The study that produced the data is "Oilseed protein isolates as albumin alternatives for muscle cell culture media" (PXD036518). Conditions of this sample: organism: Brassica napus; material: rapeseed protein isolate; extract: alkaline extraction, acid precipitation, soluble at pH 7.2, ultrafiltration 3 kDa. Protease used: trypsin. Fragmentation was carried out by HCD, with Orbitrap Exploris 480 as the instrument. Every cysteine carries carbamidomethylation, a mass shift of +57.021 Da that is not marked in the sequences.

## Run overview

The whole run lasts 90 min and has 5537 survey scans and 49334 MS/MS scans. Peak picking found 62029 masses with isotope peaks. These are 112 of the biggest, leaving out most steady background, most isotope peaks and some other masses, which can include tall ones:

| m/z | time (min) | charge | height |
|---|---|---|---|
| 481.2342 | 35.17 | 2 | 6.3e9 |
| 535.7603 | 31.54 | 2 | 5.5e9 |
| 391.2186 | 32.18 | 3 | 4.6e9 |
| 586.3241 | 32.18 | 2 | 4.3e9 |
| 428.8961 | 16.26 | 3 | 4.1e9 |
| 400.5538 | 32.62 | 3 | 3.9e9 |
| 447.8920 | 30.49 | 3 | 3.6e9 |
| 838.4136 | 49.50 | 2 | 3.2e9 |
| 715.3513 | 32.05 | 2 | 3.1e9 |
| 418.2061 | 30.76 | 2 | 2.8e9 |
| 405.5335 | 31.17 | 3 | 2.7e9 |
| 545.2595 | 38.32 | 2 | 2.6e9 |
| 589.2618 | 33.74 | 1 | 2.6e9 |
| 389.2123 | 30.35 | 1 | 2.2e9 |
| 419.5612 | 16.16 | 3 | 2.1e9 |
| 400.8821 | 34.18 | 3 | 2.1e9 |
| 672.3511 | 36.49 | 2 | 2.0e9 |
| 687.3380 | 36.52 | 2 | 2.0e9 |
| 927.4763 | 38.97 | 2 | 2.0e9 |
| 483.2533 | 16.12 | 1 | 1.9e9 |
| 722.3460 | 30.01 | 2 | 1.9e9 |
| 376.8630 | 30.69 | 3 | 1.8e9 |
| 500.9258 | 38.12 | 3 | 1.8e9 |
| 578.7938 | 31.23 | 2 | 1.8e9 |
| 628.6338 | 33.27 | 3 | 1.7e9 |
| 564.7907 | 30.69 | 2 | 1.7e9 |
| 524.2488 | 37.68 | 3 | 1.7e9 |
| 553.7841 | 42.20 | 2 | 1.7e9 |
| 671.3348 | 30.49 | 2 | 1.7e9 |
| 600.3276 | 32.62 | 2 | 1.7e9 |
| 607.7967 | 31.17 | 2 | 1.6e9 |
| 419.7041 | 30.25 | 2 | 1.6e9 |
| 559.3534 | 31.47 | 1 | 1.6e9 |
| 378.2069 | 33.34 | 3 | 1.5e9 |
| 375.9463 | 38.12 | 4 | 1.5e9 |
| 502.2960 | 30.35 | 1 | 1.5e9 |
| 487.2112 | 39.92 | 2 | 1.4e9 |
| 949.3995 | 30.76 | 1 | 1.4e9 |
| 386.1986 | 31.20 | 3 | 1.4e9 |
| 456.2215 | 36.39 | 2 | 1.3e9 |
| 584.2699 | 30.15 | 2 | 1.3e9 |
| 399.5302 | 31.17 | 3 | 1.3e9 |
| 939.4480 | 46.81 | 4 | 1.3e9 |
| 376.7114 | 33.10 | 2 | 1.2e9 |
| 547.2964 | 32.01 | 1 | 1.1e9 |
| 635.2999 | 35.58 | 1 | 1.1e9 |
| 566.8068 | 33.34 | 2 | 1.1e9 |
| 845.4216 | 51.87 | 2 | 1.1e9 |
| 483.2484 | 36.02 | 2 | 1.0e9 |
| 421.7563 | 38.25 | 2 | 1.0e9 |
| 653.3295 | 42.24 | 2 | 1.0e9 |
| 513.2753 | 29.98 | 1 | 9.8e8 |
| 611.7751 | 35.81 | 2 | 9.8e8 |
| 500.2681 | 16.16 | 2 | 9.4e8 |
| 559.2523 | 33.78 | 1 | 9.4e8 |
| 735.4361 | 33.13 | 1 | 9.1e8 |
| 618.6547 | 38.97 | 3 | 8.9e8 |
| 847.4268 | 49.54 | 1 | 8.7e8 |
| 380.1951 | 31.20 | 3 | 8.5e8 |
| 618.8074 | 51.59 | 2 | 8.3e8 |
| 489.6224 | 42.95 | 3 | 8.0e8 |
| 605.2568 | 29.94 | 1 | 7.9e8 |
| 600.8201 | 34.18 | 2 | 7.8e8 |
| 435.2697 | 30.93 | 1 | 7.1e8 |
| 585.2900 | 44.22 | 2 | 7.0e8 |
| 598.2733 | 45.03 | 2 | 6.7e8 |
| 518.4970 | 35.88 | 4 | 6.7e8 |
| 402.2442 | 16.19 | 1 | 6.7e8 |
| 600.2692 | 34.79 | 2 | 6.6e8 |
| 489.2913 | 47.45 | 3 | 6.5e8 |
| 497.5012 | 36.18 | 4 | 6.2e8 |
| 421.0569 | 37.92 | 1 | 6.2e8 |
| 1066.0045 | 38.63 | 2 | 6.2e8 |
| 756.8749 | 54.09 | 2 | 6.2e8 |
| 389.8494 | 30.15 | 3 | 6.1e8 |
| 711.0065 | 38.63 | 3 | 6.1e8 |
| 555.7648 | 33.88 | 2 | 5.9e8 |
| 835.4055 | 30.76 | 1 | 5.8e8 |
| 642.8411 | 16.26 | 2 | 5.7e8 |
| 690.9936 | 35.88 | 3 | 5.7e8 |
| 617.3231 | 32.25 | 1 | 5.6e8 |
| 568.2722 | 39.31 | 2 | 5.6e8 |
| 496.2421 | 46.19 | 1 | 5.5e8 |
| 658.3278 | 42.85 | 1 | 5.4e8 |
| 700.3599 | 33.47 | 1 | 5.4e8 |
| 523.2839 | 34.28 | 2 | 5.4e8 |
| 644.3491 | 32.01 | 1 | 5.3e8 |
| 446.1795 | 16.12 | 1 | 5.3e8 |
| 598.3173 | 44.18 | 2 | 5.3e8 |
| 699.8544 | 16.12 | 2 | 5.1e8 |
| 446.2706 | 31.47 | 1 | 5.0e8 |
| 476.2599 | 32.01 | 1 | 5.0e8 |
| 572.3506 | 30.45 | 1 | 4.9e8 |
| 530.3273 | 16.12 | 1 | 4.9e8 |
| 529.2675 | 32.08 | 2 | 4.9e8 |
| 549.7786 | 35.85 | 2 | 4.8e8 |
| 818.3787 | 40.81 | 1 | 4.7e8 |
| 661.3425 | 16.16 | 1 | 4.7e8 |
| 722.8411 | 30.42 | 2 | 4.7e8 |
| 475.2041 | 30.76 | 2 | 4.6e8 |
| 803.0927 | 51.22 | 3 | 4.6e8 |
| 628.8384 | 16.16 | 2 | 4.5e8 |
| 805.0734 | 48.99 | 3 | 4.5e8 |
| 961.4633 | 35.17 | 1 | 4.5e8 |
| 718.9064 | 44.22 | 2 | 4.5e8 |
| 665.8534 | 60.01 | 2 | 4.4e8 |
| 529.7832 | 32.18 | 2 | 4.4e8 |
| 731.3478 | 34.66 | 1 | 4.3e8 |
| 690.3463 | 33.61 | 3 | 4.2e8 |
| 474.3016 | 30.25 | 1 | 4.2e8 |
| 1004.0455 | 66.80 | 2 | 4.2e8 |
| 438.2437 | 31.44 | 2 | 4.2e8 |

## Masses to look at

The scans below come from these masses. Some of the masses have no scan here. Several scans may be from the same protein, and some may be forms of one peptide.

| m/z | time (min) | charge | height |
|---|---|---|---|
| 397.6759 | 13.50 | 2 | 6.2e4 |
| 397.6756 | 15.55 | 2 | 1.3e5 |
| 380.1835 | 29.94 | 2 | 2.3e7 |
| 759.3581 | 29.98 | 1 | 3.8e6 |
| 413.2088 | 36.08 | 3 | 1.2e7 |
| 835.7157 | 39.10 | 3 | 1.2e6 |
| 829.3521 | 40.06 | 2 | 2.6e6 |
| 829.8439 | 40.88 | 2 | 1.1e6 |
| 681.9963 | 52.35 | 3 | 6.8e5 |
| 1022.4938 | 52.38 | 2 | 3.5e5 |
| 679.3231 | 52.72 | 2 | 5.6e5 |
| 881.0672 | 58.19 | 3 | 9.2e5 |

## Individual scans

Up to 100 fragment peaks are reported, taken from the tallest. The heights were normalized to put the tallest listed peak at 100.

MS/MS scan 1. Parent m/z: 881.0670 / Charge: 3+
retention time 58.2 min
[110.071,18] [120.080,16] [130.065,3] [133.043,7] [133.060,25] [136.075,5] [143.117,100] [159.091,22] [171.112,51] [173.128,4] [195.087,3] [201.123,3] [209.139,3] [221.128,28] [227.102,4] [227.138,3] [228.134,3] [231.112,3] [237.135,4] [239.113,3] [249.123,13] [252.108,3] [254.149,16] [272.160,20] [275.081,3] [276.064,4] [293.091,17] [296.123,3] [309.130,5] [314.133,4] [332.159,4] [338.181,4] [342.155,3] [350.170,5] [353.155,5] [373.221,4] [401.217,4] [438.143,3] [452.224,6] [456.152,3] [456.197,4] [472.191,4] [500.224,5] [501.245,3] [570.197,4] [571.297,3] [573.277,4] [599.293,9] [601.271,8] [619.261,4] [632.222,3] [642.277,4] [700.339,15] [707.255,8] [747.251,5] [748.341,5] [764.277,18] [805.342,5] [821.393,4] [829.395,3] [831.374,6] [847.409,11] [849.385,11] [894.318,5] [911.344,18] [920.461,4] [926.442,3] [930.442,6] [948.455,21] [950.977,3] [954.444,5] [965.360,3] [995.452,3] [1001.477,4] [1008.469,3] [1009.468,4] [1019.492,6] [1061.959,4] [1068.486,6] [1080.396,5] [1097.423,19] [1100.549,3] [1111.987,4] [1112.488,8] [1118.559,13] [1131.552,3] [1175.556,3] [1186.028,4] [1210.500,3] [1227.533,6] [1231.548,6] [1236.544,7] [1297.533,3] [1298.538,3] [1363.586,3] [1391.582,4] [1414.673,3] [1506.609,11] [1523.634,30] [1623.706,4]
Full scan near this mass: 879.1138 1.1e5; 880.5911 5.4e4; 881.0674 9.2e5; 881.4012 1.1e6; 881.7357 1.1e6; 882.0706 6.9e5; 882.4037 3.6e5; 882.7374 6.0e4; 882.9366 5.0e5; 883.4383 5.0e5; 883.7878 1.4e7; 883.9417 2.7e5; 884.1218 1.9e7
Fragment annotation: 133.060 y1, 293.091 y2, 456.152 y3, 570.197 y4, 707.255 y5, 764.277 y6, 911.344 y7, 1097.423 y8, 1210.500 y9, 1297.533 y10, 1523.634 y12, 1111.987 y18^2, 171.112 b2, 272.160 b3, 1019.492 b9, 1118.559 b10, 275.081 y2-18, 276.064 y2-17, 438.143 y3-18, 747.251 y6-17, 894.318 y7-17, 1080.396 y8-17, 1506.609 y12-17, 1227.533 y20-17^2, 254.149 b3-18, 401.217 b4-18, 1001.477 b9-18, 501.245 b9-18^2, 1100.549 b10-18, 143.117 a2, 173.128 int. VT-28, 195.087 int. GH, 201.123 int. VT, 209.139 int. HV-28, 221.128 int. TF-28, 227.102 int. PE, 231.112 int. TF-18, 237.135 int. HV, 239.113 int. TH, 249.123 int. TF, 252.108 int. HN, 296.123 int. PES-18, 309.130 int. GHN, 314.133 int. PES, 332.159 int. TFT-18, 338.181 int. THV, 342.155 int. FGH, 350.170 int. TFT, 353.155 int. NTH, 452.224 int. NTHV, 456.197 int. FGHN, 472.191 int. GHNY, 500.224 int. FNTH, 110.071 immonium H, 120.080 immonium F, 133.043 immonium C(cam), 136.075 immonium Y, 159.091 immonium W, 1112.488 y18^2 iso1, 1298.538 y10 iso1
Putative peptide: AVTFTFNTHVPESIWFGHNYCN, probability 0.99
From: hypothetical protein (DARMORV10_A03P03110.1, A0A816VXP4)

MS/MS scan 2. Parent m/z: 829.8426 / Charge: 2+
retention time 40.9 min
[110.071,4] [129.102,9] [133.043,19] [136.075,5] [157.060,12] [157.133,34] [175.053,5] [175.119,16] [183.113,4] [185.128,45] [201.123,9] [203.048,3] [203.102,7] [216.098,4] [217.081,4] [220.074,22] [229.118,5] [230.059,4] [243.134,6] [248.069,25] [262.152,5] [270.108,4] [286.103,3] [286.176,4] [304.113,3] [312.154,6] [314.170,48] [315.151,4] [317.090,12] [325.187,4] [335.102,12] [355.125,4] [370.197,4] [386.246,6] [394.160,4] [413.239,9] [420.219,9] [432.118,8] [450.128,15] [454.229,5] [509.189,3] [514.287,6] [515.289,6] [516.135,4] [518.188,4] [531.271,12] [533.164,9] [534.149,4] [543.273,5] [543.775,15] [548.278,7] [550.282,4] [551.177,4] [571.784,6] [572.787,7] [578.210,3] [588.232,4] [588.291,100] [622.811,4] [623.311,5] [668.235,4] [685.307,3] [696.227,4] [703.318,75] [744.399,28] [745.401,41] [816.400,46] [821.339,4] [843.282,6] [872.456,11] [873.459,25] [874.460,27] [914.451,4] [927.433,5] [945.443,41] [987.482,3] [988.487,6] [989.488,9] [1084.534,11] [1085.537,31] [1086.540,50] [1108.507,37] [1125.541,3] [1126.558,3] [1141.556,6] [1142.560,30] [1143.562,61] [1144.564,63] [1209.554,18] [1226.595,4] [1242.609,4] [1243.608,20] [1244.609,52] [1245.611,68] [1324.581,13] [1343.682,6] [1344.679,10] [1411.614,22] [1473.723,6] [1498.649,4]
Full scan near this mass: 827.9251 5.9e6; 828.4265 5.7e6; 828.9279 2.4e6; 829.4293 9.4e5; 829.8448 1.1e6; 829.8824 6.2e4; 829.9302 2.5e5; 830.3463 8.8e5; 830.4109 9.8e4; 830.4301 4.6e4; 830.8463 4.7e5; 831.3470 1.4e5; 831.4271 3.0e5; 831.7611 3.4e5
Fragment annotation: 175.119 y1, 531.271 y4, 588.291 y5, 703.318 y6, 816.400 y7, 945.443 y8, 1108.507 y9, 1209.554 y10, 1324.581 y11, 1411.614 y12, 1498.649 y13, 248.069 b2, 335.102 b3, 450.128 b4, 551.177 b5, 843.282 b7, 927.433 y8-18, 230.059 b2-18, 317.090 b3-18, 432.118 b4-18, 533.164 b5-18, 696.227 b6-18, 133.043 a1, 220.074 a2, 270.108 int. N(deam)GP, 286.103 int. SDT-18, 304.113 int. SDT, 394.160 int. TYE, 509.189 int. DTYE, 136.075 immonium Y
Putative peptide: CSSDTYEIN(deam)GPCVR, probability 0.99
From: hypothetical protein (DARMORV10_A03P03110.1, A0A816VXP4)

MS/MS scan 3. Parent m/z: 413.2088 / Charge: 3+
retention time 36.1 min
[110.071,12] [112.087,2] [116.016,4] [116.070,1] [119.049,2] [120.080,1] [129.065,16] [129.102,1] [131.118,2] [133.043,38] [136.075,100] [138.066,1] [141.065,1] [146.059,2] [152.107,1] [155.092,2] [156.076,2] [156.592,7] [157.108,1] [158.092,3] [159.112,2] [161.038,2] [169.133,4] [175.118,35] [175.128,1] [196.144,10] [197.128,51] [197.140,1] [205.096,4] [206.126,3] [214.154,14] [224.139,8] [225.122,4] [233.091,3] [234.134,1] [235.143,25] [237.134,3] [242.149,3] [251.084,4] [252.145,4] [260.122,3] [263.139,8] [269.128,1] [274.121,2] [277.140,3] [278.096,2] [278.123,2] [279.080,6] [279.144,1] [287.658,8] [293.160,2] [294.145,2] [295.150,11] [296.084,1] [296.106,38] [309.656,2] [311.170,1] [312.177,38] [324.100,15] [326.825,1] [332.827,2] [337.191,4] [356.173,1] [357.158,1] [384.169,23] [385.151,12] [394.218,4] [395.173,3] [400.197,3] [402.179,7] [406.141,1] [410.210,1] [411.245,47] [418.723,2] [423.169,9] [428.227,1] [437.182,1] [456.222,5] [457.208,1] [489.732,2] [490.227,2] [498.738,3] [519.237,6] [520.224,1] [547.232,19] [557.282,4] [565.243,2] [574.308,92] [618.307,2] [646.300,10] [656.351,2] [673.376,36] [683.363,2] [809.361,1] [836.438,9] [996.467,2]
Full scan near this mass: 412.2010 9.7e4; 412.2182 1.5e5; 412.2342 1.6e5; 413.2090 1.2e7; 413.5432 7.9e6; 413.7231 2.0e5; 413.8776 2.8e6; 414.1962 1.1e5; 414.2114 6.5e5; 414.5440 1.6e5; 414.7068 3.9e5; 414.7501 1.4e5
Fragment annotation: 175.118 y1, 312.177 y2, 156.592 y2^2, 411.245 y3, 206.126 y3^2, 574.308 y4, 287.658 y4^2, 673.376 y5, 337.191 y5^2, 836.438 y6, 418.723 y6^2, 996.467 y7, 498.738 y7^2, 332.827 y7^3, 242.149 b2, 402.179 b3, 565.243 b4, 157.108 y1-18, 158.092 y1-17, 295.150 y2-17, 394.218 y3-17, 557.282 y4-17, 279.144 y4-17^2, 656.351 y5-17, 410.210 y6-17^2, 490.227 y7-17^2, 224.139 b2-18, 225.122 b2-17, 384.169 b3-18, 385.151 b3-17, 547.232 b4-18, 646.300 b5-18, 809.361 b6-18, 214.154 a2, 235.143 int. YV-28, 237.134 int. VH, 263.139 int. YV, 274.121 int. IC, 296.106 int. CY-28, 324.100 int. CY, 400.197 int. YVH, 423.169 int. CYV, 437.182 int. ICY, 110.071 immonium H, 112.087 immonium R-17, 133.043 immonium C(cam), 136.075 immonium Y
Putative peptide: QICYVYVHR, probability 0.99
From: hypothetical protein (DARMORV10_A03P03110.1, A0A816VXP4)

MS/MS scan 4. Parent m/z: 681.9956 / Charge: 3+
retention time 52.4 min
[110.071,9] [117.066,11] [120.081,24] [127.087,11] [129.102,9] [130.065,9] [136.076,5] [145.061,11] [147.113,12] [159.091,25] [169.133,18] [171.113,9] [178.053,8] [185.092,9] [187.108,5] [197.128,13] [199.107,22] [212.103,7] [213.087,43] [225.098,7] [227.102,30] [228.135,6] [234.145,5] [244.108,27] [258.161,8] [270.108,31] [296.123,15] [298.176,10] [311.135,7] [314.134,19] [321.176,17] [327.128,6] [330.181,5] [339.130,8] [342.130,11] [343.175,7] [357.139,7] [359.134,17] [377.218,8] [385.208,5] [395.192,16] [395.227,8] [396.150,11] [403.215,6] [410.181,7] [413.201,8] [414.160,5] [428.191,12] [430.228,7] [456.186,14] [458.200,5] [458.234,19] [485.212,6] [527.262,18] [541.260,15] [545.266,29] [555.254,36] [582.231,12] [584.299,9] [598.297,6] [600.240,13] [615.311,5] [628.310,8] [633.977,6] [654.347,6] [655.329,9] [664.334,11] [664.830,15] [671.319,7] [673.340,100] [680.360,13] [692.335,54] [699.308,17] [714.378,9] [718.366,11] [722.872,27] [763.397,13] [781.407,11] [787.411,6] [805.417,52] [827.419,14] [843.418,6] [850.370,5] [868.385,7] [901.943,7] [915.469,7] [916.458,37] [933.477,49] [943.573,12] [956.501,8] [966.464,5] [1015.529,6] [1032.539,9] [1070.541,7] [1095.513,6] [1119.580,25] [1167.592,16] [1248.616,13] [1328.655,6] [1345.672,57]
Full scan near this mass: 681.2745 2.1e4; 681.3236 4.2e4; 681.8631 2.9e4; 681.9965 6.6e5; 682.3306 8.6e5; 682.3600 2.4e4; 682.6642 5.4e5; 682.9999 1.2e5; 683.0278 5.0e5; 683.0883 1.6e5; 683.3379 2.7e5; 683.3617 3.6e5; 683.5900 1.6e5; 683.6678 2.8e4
Fragment annotation: 147.113 y1, 234.145 y2, 321.176 y3, 458.234 y4, 545.266 y5, 692.335 y6, 805.417 y7, 403.215 y7^2, 933.477 y8, 1032.539 y9, 1119.580 y10, 1248.616 y11, 1345.672 y12, 673.340 y12^2, 722.872 y13^2, 901.943 y16^2, 633.977 y17^3, 145.061 b2, 357.139 b4, 414.160 b5, 600.240 b6, 699.308 b7, 129.102 y1-18, 527.262 y5-18, 787.411 y7-18, 915.469 y8-18, 916.458 y8-17, 1015.529 y9-17, 1328.655 y12-17, 664.334 y12-18^2, 664.830 y12-17^2, 339.130 b4-18, 396.150 b5-18, 582.231 b6-18, 117.066 a2, 169.133 int. VP-28, 185.092 int. PD-28, 187.108 int. SV, 197.128 int. VP, 199.107 int. PE-28, 213.087 int. PD, 225.098 int. SH, 227.102 int. PE, 228.135 int. VQ, 244.108 int. GW, 270.108 int. GPD, 296.123 int. PES-18, 314.134 int. PES, 327.128 int. GPDG, 343.175 int. GWV, 359.134 int. DGW, 413.201 int. VPES, 456.186 int. PDGW, 458.200 int. DGWV, 541.260 int. PESVQ, 555.254 int. PDGWV, 654.347 int. PESVQI, 110.071 immonium H, 120.081 immonium F, 159.091 immonium W
Putative peptide: SGPDGWVPESVQIFSHSSK, probability 0.99
From: hypothetical protein (DARMORV10_A03P03110.1, A0A816VXP4)

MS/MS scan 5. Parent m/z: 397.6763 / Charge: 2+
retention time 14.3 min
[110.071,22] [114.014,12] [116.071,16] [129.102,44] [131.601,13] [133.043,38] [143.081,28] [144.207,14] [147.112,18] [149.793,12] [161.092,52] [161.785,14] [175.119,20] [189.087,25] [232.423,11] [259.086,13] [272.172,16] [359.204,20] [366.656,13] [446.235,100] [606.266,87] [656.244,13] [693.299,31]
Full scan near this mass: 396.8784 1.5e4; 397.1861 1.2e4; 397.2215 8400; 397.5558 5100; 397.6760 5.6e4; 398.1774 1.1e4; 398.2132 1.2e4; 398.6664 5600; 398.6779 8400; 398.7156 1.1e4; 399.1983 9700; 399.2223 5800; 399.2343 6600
Fragment annotation: 175.119 y1, 272.172 y2, 359.204 y3, 446.235 y4, 606.266 y5, 693.299 y6, 189.087 b2, 161.092 a2, 133.043 immonium C(cam)
Putative peptide: TSCSSPR, probability 0.98
From: hypothetical protein (DARMORV10_A03P03110.1, A0A816VXP4)

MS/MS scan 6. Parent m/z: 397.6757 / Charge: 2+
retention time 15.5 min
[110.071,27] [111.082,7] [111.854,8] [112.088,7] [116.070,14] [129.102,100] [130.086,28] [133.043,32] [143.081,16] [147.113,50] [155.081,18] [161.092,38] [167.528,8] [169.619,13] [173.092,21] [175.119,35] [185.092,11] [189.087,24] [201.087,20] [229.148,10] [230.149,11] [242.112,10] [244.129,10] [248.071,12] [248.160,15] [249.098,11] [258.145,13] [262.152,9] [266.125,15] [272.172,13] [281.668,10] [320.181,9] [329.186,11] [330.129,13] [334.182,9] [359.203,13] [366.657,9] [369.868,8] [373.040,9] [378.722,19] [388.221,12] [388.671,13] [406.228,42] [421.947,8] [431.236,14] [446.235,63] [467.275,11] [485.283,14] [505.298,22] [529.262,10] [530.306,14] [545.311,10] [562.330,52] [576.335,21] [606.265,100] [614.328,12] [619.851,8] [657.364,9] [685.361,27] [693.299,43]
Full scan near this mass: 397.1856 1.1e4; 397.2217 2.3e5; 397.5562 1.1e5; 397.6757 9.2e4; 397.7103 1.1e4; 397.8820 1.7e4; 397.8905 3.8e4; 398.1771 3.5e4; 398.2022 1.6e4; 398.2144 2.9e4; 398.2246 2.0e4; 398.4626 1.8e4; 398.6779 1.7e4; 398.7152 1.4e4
The same precursor as scan 5. The peaks in common include scan 5's b2, y1, y2, y3, y4, y5 and y6.
Fragment annotation: 175.119 y1, 272.172 y2, 359.203 y3, 446.235 y4, 606.265 y5, 693.299 y6, 189.087 b2, 161.092 a2, 388.671 p-18^2, 112.088 immonium R-17, 133.043 immonium C(cam)
Putative peptide: TSCSSPR, probability 0.99
From: hypothetical protein (DARMORV10_A03P03110.1, A0A816VXP4)

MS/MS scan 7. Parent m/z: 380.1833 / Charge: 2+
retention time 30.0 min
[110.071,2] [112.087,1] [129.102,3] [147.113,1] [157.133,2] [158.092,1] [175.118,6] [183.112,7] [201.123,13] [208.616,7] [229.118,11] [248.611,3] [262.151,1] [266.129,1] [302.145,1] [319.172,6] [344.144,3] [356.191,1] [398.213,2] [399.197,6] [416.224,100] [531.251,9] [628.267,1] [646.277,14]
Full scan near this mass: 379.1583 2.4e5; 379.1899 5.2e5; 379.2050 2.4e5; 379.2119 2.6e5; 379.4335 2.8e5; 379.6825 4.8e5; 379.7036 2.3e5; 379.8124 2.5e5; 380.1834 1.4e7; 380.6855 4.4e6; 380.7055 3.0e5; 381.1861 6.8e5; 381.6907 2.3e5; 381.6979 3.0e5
Fragment annotation: 175.118 y1, 262.151 y2, 319.172 y3, 416.224 y4, 208.616 y4^2, 531.251 y5, 266.129 y5^2, 646.277 y6, 229.118 b2, 344.144 b3, 158.092 y1-17, 302.145 y3-17, 398.213 y4-18, 399.197 y4-17, 628.267 y6-18, 201.123 a2, 112.087 immonium R-17
Putative peptide: LDDPGSR, probability 0.99
From: hypothetical protein (DARMORV10_A03P03110.1, A0A816VXP4)

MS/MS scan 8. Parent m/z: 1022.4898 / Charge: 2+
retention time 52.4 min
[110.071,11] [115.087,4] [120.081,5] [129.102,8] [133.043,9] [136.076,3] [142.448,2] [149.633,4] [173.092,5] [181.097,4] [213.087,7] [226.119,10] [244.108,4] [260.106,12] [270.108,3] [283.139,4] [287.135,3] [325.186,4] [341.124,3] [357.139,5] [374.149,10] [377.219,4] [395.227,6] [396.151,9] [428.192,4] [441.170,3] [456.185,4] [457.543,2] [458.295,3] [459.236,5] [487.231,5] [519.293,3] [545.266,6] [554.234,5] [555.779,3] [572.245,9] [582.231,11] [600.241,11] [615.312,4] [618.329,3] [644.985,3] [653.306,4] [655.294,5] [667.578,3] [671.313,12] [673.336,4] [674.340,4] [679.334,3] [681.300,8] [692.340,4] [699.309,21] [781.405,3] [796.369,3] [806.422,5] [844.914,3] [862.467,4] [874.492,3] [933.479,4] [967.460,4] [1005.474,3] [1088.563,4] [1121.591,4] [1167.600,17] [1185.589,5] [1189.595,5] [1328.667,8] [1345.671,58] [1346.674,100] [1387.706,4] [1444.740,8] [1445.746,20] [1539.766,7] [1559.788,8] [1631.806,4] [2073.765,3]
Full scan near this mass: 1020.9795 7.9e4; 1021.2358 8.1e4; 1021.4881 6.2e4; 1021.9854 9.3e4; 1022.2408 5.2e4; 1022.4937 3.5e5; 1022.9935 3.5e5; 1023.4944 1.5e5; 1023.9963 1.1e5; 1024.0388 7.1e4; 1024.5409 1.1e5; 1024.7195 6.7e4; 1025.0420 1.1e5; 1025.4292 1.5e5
Same neutral mass as scan 4, in a different charge state and at about the same time. Shared peaks include that scan's b4, b6, b7, y5, y6, y8, y12 and y12^2.
Fragment annotation: 545.266 y5, 692.340 y6, 933.479 y8, 1345.671 y12, 673.336 y12^2, 1444.740 y13, 357.139 b4, 600.241 b6, 699.309 b7, 796.369 b8, 129.102 y1-18, 396.151 b5-18, 582.231 b6-18, 681.300 b7-18, 572.245 a6, 671.313 a7, 270.108 int. GPD, 456.185 int. PDGW, 110.071 immonium H, 120.081 immonium F
Putative peptide: SGPDGWVPESVQIFSHSSK, probability 0.90
From: hypothetical protein (DARMORV10_A03P03110.1, A0A816VXP4)

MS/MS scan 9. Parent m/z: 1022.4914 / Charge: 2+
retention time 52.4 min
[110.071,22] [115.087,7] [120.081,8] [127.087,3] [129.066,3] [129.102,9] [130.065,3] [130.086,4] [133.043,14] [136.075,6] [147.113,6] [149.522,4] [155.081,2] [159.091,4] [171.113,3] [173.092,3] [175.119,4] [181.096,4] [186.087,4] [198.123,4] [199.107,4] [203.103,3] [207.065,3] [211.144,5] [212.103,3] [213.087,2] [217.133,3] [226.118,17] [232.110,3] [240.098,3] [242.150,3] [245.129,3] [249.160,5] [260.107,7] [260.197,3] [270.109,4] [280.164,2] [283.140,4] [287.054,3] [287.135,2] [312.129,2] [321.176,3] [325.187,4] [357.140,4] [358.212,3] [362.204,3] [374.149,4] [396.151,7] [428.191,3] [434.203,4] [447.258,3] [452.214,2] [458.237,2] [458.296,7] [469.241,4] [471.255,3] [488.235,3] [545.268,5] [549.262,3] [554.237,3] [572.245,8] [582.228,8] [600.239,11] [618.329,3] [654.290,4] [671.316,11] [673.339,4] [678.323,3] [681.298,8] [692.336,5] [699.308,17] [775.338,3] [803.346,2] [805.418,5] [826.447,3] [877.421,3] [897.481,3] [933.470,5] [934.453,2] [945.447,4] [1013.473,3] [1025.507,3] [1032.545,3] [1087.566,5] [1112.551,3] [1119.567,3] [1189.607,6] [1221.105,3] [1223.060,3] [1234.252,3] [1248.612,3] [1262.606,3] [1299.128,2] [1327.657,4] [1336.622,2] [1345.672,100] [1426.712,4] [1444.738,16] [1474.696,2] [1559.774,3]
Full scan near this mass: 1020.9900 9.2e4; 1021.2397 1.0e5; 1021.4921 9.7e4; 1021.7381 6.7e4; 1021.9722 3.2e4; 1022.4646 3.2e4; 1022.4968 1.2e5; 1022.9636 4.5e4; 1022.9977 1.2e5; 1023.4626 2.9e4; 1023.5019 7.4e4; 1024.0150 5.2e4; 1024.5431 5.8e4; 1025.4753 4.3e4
The same precursor as scan 8 and at about the same time. Recurring here: scan 8's b6, b7, y5, y6, y8, y12, y12^2 and y13.
Fragment annotation: 147.113 y1, 321.176 y3, 458.237 y4, 545.268 y5, 692.336 y6, 805.418 y7, 933.470 y8, 1032.545 y9, 1119.567 y10, 1248.612 y11, 1345.672 y12, 673.339 y12^2, 1444.738 y13, 357.140 b4, 600.239 b6, 699.308 b7, 129.102 y1-18, 130.086 y1-17, 1327.657 y12-18, 396.151 b5-18, 582.228 b6-18, 681.298 b7-18, 572.245 a6, 671.316 a7, 127.087 int. GP-28, 155.081 int. GP, 213.087 int. PD, 242.150 int. QI, 270.109 int. GPD, 312.129 int. SHS, 110.071 immonium H, 120.081 immonium F, 159.091 immonium W
Putative peptide: SGPDGWVPESVQIFSHSSK, probability 0.99
From: hypothetical protein (DARMORV10_A03P03110.1, A0A816VXP4)

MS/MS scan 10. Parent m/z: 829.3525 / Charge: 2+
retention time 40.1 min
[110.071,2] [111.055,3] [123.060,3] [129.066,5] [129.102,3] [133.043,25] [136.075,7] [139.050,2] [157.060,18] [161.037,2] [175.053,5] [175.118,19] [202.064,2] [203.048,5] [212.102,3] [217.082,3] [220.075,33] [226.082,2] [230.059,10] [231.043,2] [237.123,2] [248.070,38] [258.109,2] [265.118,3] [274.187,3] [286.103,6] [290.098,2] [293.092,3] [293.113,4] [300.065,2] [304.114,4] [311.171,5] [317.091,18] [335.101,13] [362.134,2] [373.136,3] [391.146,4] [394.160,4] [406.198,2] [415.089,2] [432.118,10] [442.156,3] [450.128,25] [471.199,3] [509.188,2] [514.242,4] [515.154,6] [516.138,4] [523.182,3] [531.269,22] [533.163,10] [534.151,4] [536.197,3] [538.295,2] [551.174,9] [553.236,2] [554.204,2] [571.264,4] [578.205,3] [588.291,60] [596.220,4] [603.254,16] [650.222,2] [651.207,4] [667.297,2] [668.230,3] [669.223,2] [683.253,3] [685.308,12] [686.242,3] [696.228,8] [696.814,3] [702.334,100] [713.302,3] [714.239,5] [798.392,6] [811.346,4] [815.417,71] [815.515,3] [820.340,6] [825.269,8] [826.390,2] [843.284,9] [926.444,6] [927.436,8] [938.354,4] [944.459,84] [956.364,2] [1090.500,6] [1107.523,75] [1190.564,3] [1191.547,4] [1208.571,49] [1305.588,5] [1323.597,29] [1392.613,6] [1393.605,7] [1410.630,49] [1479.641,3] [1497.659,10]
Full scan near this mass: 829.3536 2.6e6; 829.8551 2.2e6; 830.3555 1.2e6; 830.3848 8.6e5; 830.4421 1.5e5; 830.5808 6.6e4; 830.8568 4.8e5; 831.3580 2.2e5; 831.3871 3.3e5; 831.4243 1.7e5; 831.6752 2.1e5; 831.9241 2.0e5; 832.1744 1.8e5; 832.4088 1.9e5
Compared with scan 2, this peptide measures about 0.98 Da lighter. Recurring here: scan 2's b2, b3, b4, b5, b7, y1, y4 and y5. Shifted by that mass: that scan's y6 to 702.334, y7 to 815.417, y8 to 944.459, y9 to 1107.523, y10 to 1208.571.
Fragment annotation: 175.118 y1, 274.187 y2, 531.269 y4, 588.291 y5, 702.334 y6, 815.417 y7, 944.459 y8, 1107.523 y9, 1208.571 y10, 1323.597 y11, 1410.630 y12, 1497.659 y13, 248.070 b2, 335.101 b3, 450.128 b4, 551.174 b5, 714.239 b6, 843.284 b7, 956.364 b8, 514.242 y4-17, 571.264 y5-17, 685.308 y6-17, 798.392 y7-17, 926.444 y8-18, 927.436 y8-17, 1090.500 y9-17, 1190.564 y10-18, 1191.547 y10-17, 1305.588 y11-18, 1392.613 y12-18, 1393.605 y12-17, 696.814 y12-18^2, 1479.641 y13-18, 230.059 b2-18, 317.091 b3-18, 432.118 b4-18, 533.163 b5-18, 696.228 b6-18, 825.269 b7-18, 938.354 b8-18, 133.043 a1, 220.075 a2, 523.182 a5, 686.242 a6, 820.340 p-18^2, 217.082 int. DT, 237.123 int. TY-28, 265.118 int. TY, 286.103 int. SDT-18, 290.098 int. SSD, 293.113 int. YE, 304.114 int. SDT, 391.146 int. SSDT, 394.160 int. TYE, 406.198 int. YEI, 509.188 int. DTYE, 136.075 immonium Y
Putative peptide: CSSDTYEINGPCVR, probability 0.99
From: hypothetical protein (DARMORV10_A03P03110.1, A0A816VXP4)

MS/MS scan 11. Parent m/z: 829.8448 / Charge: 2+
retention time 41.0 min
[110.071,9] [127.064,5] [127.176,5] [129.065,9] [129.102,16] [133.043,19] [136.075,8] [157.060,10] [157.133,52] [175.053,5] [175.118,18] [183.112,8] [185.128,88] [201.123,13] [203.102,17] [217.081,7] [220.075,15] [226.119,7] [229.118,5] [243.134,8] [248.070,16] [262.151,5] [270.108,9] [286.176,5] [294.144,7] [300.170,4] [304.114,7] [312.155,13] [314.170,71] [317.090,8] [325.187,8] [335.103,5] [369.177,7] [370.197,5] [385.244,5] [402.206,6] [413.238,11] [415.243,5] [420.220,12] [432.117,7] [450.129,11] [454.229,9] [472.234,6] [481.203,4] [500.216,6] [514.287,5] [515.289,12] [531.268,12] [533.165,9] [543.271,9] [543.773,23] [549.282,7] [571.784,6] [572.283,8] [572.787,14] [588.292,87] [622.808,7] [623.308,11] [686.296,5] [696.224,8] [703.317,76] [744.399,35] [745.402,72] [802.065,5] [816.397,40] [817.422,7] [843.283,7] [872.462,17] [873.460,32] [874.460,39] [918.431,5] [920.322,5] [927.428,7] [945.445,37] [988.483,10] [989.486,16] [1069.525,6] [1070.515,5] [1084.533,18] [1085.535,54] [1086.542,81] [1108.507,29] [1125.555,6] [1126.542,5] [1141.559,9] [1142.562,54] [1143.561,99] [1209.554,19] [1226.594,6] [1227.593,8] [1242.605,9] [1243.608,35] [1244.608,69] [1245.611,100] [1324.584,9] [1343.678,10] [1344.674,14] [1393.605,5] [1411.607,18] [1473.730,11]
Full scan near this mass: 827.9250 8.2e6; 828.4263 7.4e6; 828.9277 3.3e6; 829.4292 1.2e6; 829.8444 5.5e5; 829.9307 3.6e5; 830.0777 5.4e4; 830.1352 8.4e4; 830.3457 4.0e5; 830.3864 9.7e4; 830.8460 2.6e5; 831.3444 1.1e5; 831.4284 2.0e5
Same precursor as scan 2 and at about the same time. The peaks in common include scan 2's y5, y6, y7, y8, y9, y10, y11 and y12.
Fragment annotation: 175.118 y1, 531.268 y4, 588.292 y5, 703.317 y6, 816.397 y7, 945.445 y8, 1108.507 y9, 1209.554 y10, 1324.584 y11, 1411.607 y12, 248.070 b2, 335.103 b3, 450.129 b4, 843.283 b7, 686.296 y6-17, 927.428 y8-18, 1393.605 y12-18, 317.090 b3-18, 432.117 b4-18, 533.165 b5-18, 696.224 b6-18, 133.043 a1, 220.075 a2, 270.108 int. N(deam)GP, 304.114 int. SDT, 136.075 immonium Y
Putative peptide: CSSDTYEIN(deam)GPCVR, probability 0.99
From: hypothetical protein (DARMORV10_A03P03110.1, A0A816VXP4)

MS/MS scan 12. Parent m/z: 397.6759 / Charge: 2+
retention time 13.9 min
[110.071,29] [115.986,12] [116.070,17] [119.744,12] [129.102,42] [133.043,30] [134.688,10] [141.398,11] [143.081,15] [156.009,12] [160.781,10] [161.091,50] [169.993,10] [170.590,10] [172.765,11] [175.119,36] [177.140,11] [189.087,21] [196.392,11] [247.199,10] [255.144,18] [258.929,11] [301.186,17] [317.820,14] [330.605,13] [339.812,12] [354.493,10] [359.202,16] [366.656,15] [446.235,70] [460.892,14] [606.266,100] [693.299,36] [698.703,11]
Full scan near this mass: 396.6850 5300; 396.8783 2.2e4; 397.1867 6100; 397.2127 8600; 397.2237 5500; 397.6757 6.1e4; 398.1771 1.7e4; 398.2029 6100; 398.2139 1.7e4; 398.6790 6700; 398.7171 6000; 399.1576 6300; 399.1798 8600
The same precursor as scan 6, but 2 min earlier. The peaks in common include that scan's b2, y1, y3, y4, y5 and y6.
Fragment annotation: 175.119 y1, 359.202 y3, 446.235 y4, 606.266 y5, 693.299 y6, 189.087 b2, 255.144 y2-17, 161.091 a2, 133.043 immonium C(cam)
Putative peptide: TSCSSPR, probability 0.99
From: hypothetical protein (DARMORV10_A03P03110.1, A0A816VXP4)

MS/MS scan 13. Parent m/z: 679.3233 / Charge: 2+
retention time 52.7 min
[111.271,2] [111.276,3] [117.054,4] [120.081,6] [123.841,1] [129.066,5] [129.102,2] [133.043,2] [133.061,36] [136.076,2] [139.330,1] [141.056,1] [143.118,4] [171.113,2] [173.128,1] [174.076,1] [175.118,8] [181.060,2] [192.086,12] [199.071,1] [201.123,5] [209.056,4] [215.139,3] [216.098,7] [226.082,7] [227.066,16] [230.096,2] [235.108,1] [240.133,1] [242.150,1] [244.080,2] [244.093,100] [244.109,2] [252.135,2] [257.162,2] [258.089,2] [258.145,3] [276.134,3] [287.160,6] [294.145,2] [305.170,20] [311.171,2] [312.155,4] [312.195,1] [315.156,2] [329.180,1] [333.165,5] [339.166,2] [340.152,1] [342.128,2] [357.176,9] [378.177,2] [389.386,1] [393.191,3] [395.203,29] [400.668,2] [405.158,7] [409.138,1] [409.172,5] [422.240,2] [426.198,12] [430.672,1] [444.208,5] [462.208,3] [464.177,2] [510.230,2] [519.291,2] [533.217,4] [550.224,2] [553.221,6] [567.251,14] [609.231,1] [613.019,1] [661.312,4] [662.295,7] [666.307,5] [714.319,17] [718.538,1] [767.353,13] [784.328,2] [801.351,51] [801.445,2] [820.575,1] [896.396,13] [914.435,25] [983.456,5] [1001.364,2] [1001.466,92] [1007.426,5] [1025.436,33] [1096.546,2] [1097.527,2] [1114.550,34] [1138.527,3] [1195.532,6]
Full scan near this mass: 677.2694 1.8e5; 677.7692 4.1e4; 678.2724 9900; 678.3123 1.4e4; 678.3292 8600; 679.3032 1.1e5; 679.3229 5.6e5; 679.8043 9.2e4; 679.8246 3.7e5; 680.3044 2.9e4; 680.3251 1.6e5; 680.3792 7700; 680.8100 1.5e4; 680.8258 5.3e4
Fragment annotation: 175.118 y1, 395.203 y3, 510.230 y4, 567.251 y5, 714.319 y6, 801.351 y7, 914.435 y8, 1001.466 y9, 1114.550 y10, 244.093 b2, 357.176 b3, 444.208 b4, 378.177 y3-17, 550.224 y5-17, 784.328 y7-17, 983.456 y9-18, 1096.546 y10-18, 1097.527 y10-17, 226.082 b2-18, 227.066 b2-17, 339.166 b3-18, 340.152 b3-17, 426.198 b4-18, 216.098 a2, 329.180 a3, 173.128 int. IS-28, 201.123 int. IS, 235.108 int. SF, 242.150 int. QI, 120.081 immonium F, 136.076 immonium Y
Putative peptide: DQISLSFGDGYR, probability 0.99
From: hypothetical protein (DARMORV10_A03P03110.1, A0A816VXP4)

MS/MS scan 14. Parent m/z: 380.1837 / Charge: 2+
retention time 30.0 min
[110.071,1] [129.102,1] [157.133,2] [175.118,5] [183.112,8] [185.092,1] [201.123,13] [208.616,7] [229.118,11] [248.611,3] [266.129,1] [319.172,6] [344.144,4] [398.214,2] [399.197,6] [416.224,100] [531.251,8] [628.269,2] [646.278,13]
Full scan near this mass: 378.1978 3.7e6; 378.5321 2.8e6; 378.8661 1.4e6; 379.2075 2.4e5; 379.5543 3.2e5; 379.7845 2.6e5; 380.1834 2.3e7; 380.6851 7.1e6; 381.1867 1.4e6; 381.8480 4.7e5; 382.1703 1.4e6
Same precursor as scan 7 and at about the same time. Shared peaks include that scan's b3, y1, y3, y4, y4^2, y5, y5^2 and y6.
Fragment annotation: 175.118 y1, 319.172 y3, 416.224 y4, 208.616 y4^2, 531.251 y5, 266.129 y5^2, 646.278 y6, 229.118 b2, 344.144 b3, 398.214 y4-18, 399.197 y4-17, 628.269 y6-18, 201.123 a2
Putative peptide: LDDPGSR, probability 0.99
From: hypothetical protein (DARMORV10_A03P03110.1, A0A816VXP4)

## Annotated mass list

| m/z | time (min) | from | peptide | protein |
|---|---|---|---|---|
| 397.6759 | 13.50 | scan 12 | TSCSSPR | hypothetical protein (A0A816VXP4) |
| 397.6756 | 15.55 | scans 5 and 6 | TSCSSPR | hypothetical protein (A0A816VXP4) |
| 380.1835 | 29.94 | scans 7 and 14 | LDDPGSR | hypothetical protein (A0A816VXP4) |
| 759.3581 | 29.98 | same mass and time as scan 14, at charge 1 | LDDPGSR | hypothetical protein (A0A816VXP4) |
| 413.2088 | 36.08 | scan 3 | QICYVYVHR | hypothetical protein (A0A816VXP4) |
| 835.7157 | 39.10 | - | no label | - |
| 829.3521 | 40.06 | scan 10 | CSSDTYEINGPCVR | hypothetical protein (A0A816VXP4) |
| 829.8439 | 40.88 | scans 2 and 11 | CSSDTYEIN(deam)GPCVR | hypothetical protein (A0A816VXP4) |
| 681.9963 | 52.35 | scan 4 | SGPDGWVPESVQIFSHSSK | hypothetical protein (A0A816VXP4) |
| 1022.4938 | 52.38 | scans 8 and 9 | SGPDGWVPESVQIFSHSSK | hypothetical protein (A0A816VXP4) |
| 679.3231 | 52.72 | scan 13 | DQISLSFGDGYR | hypothetical protein (A0A816VXP4) |
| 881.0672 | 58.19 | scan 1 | AVTFTFNTHVPESIWFGHNYCN | hypothetical protein (A0A816VXP4) |

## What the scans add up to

- Scans 1, 2, 3, 4, 5, 6, 7, 8, 9, 10, 11, 12, 13 and 14: 7 peptides of hypothetical protein (DARMORV10_A03P03110.1, A0A816VXP4). These scans cover residues 500-506, 510-521, 529-535 and 540-603 of its 605 residues.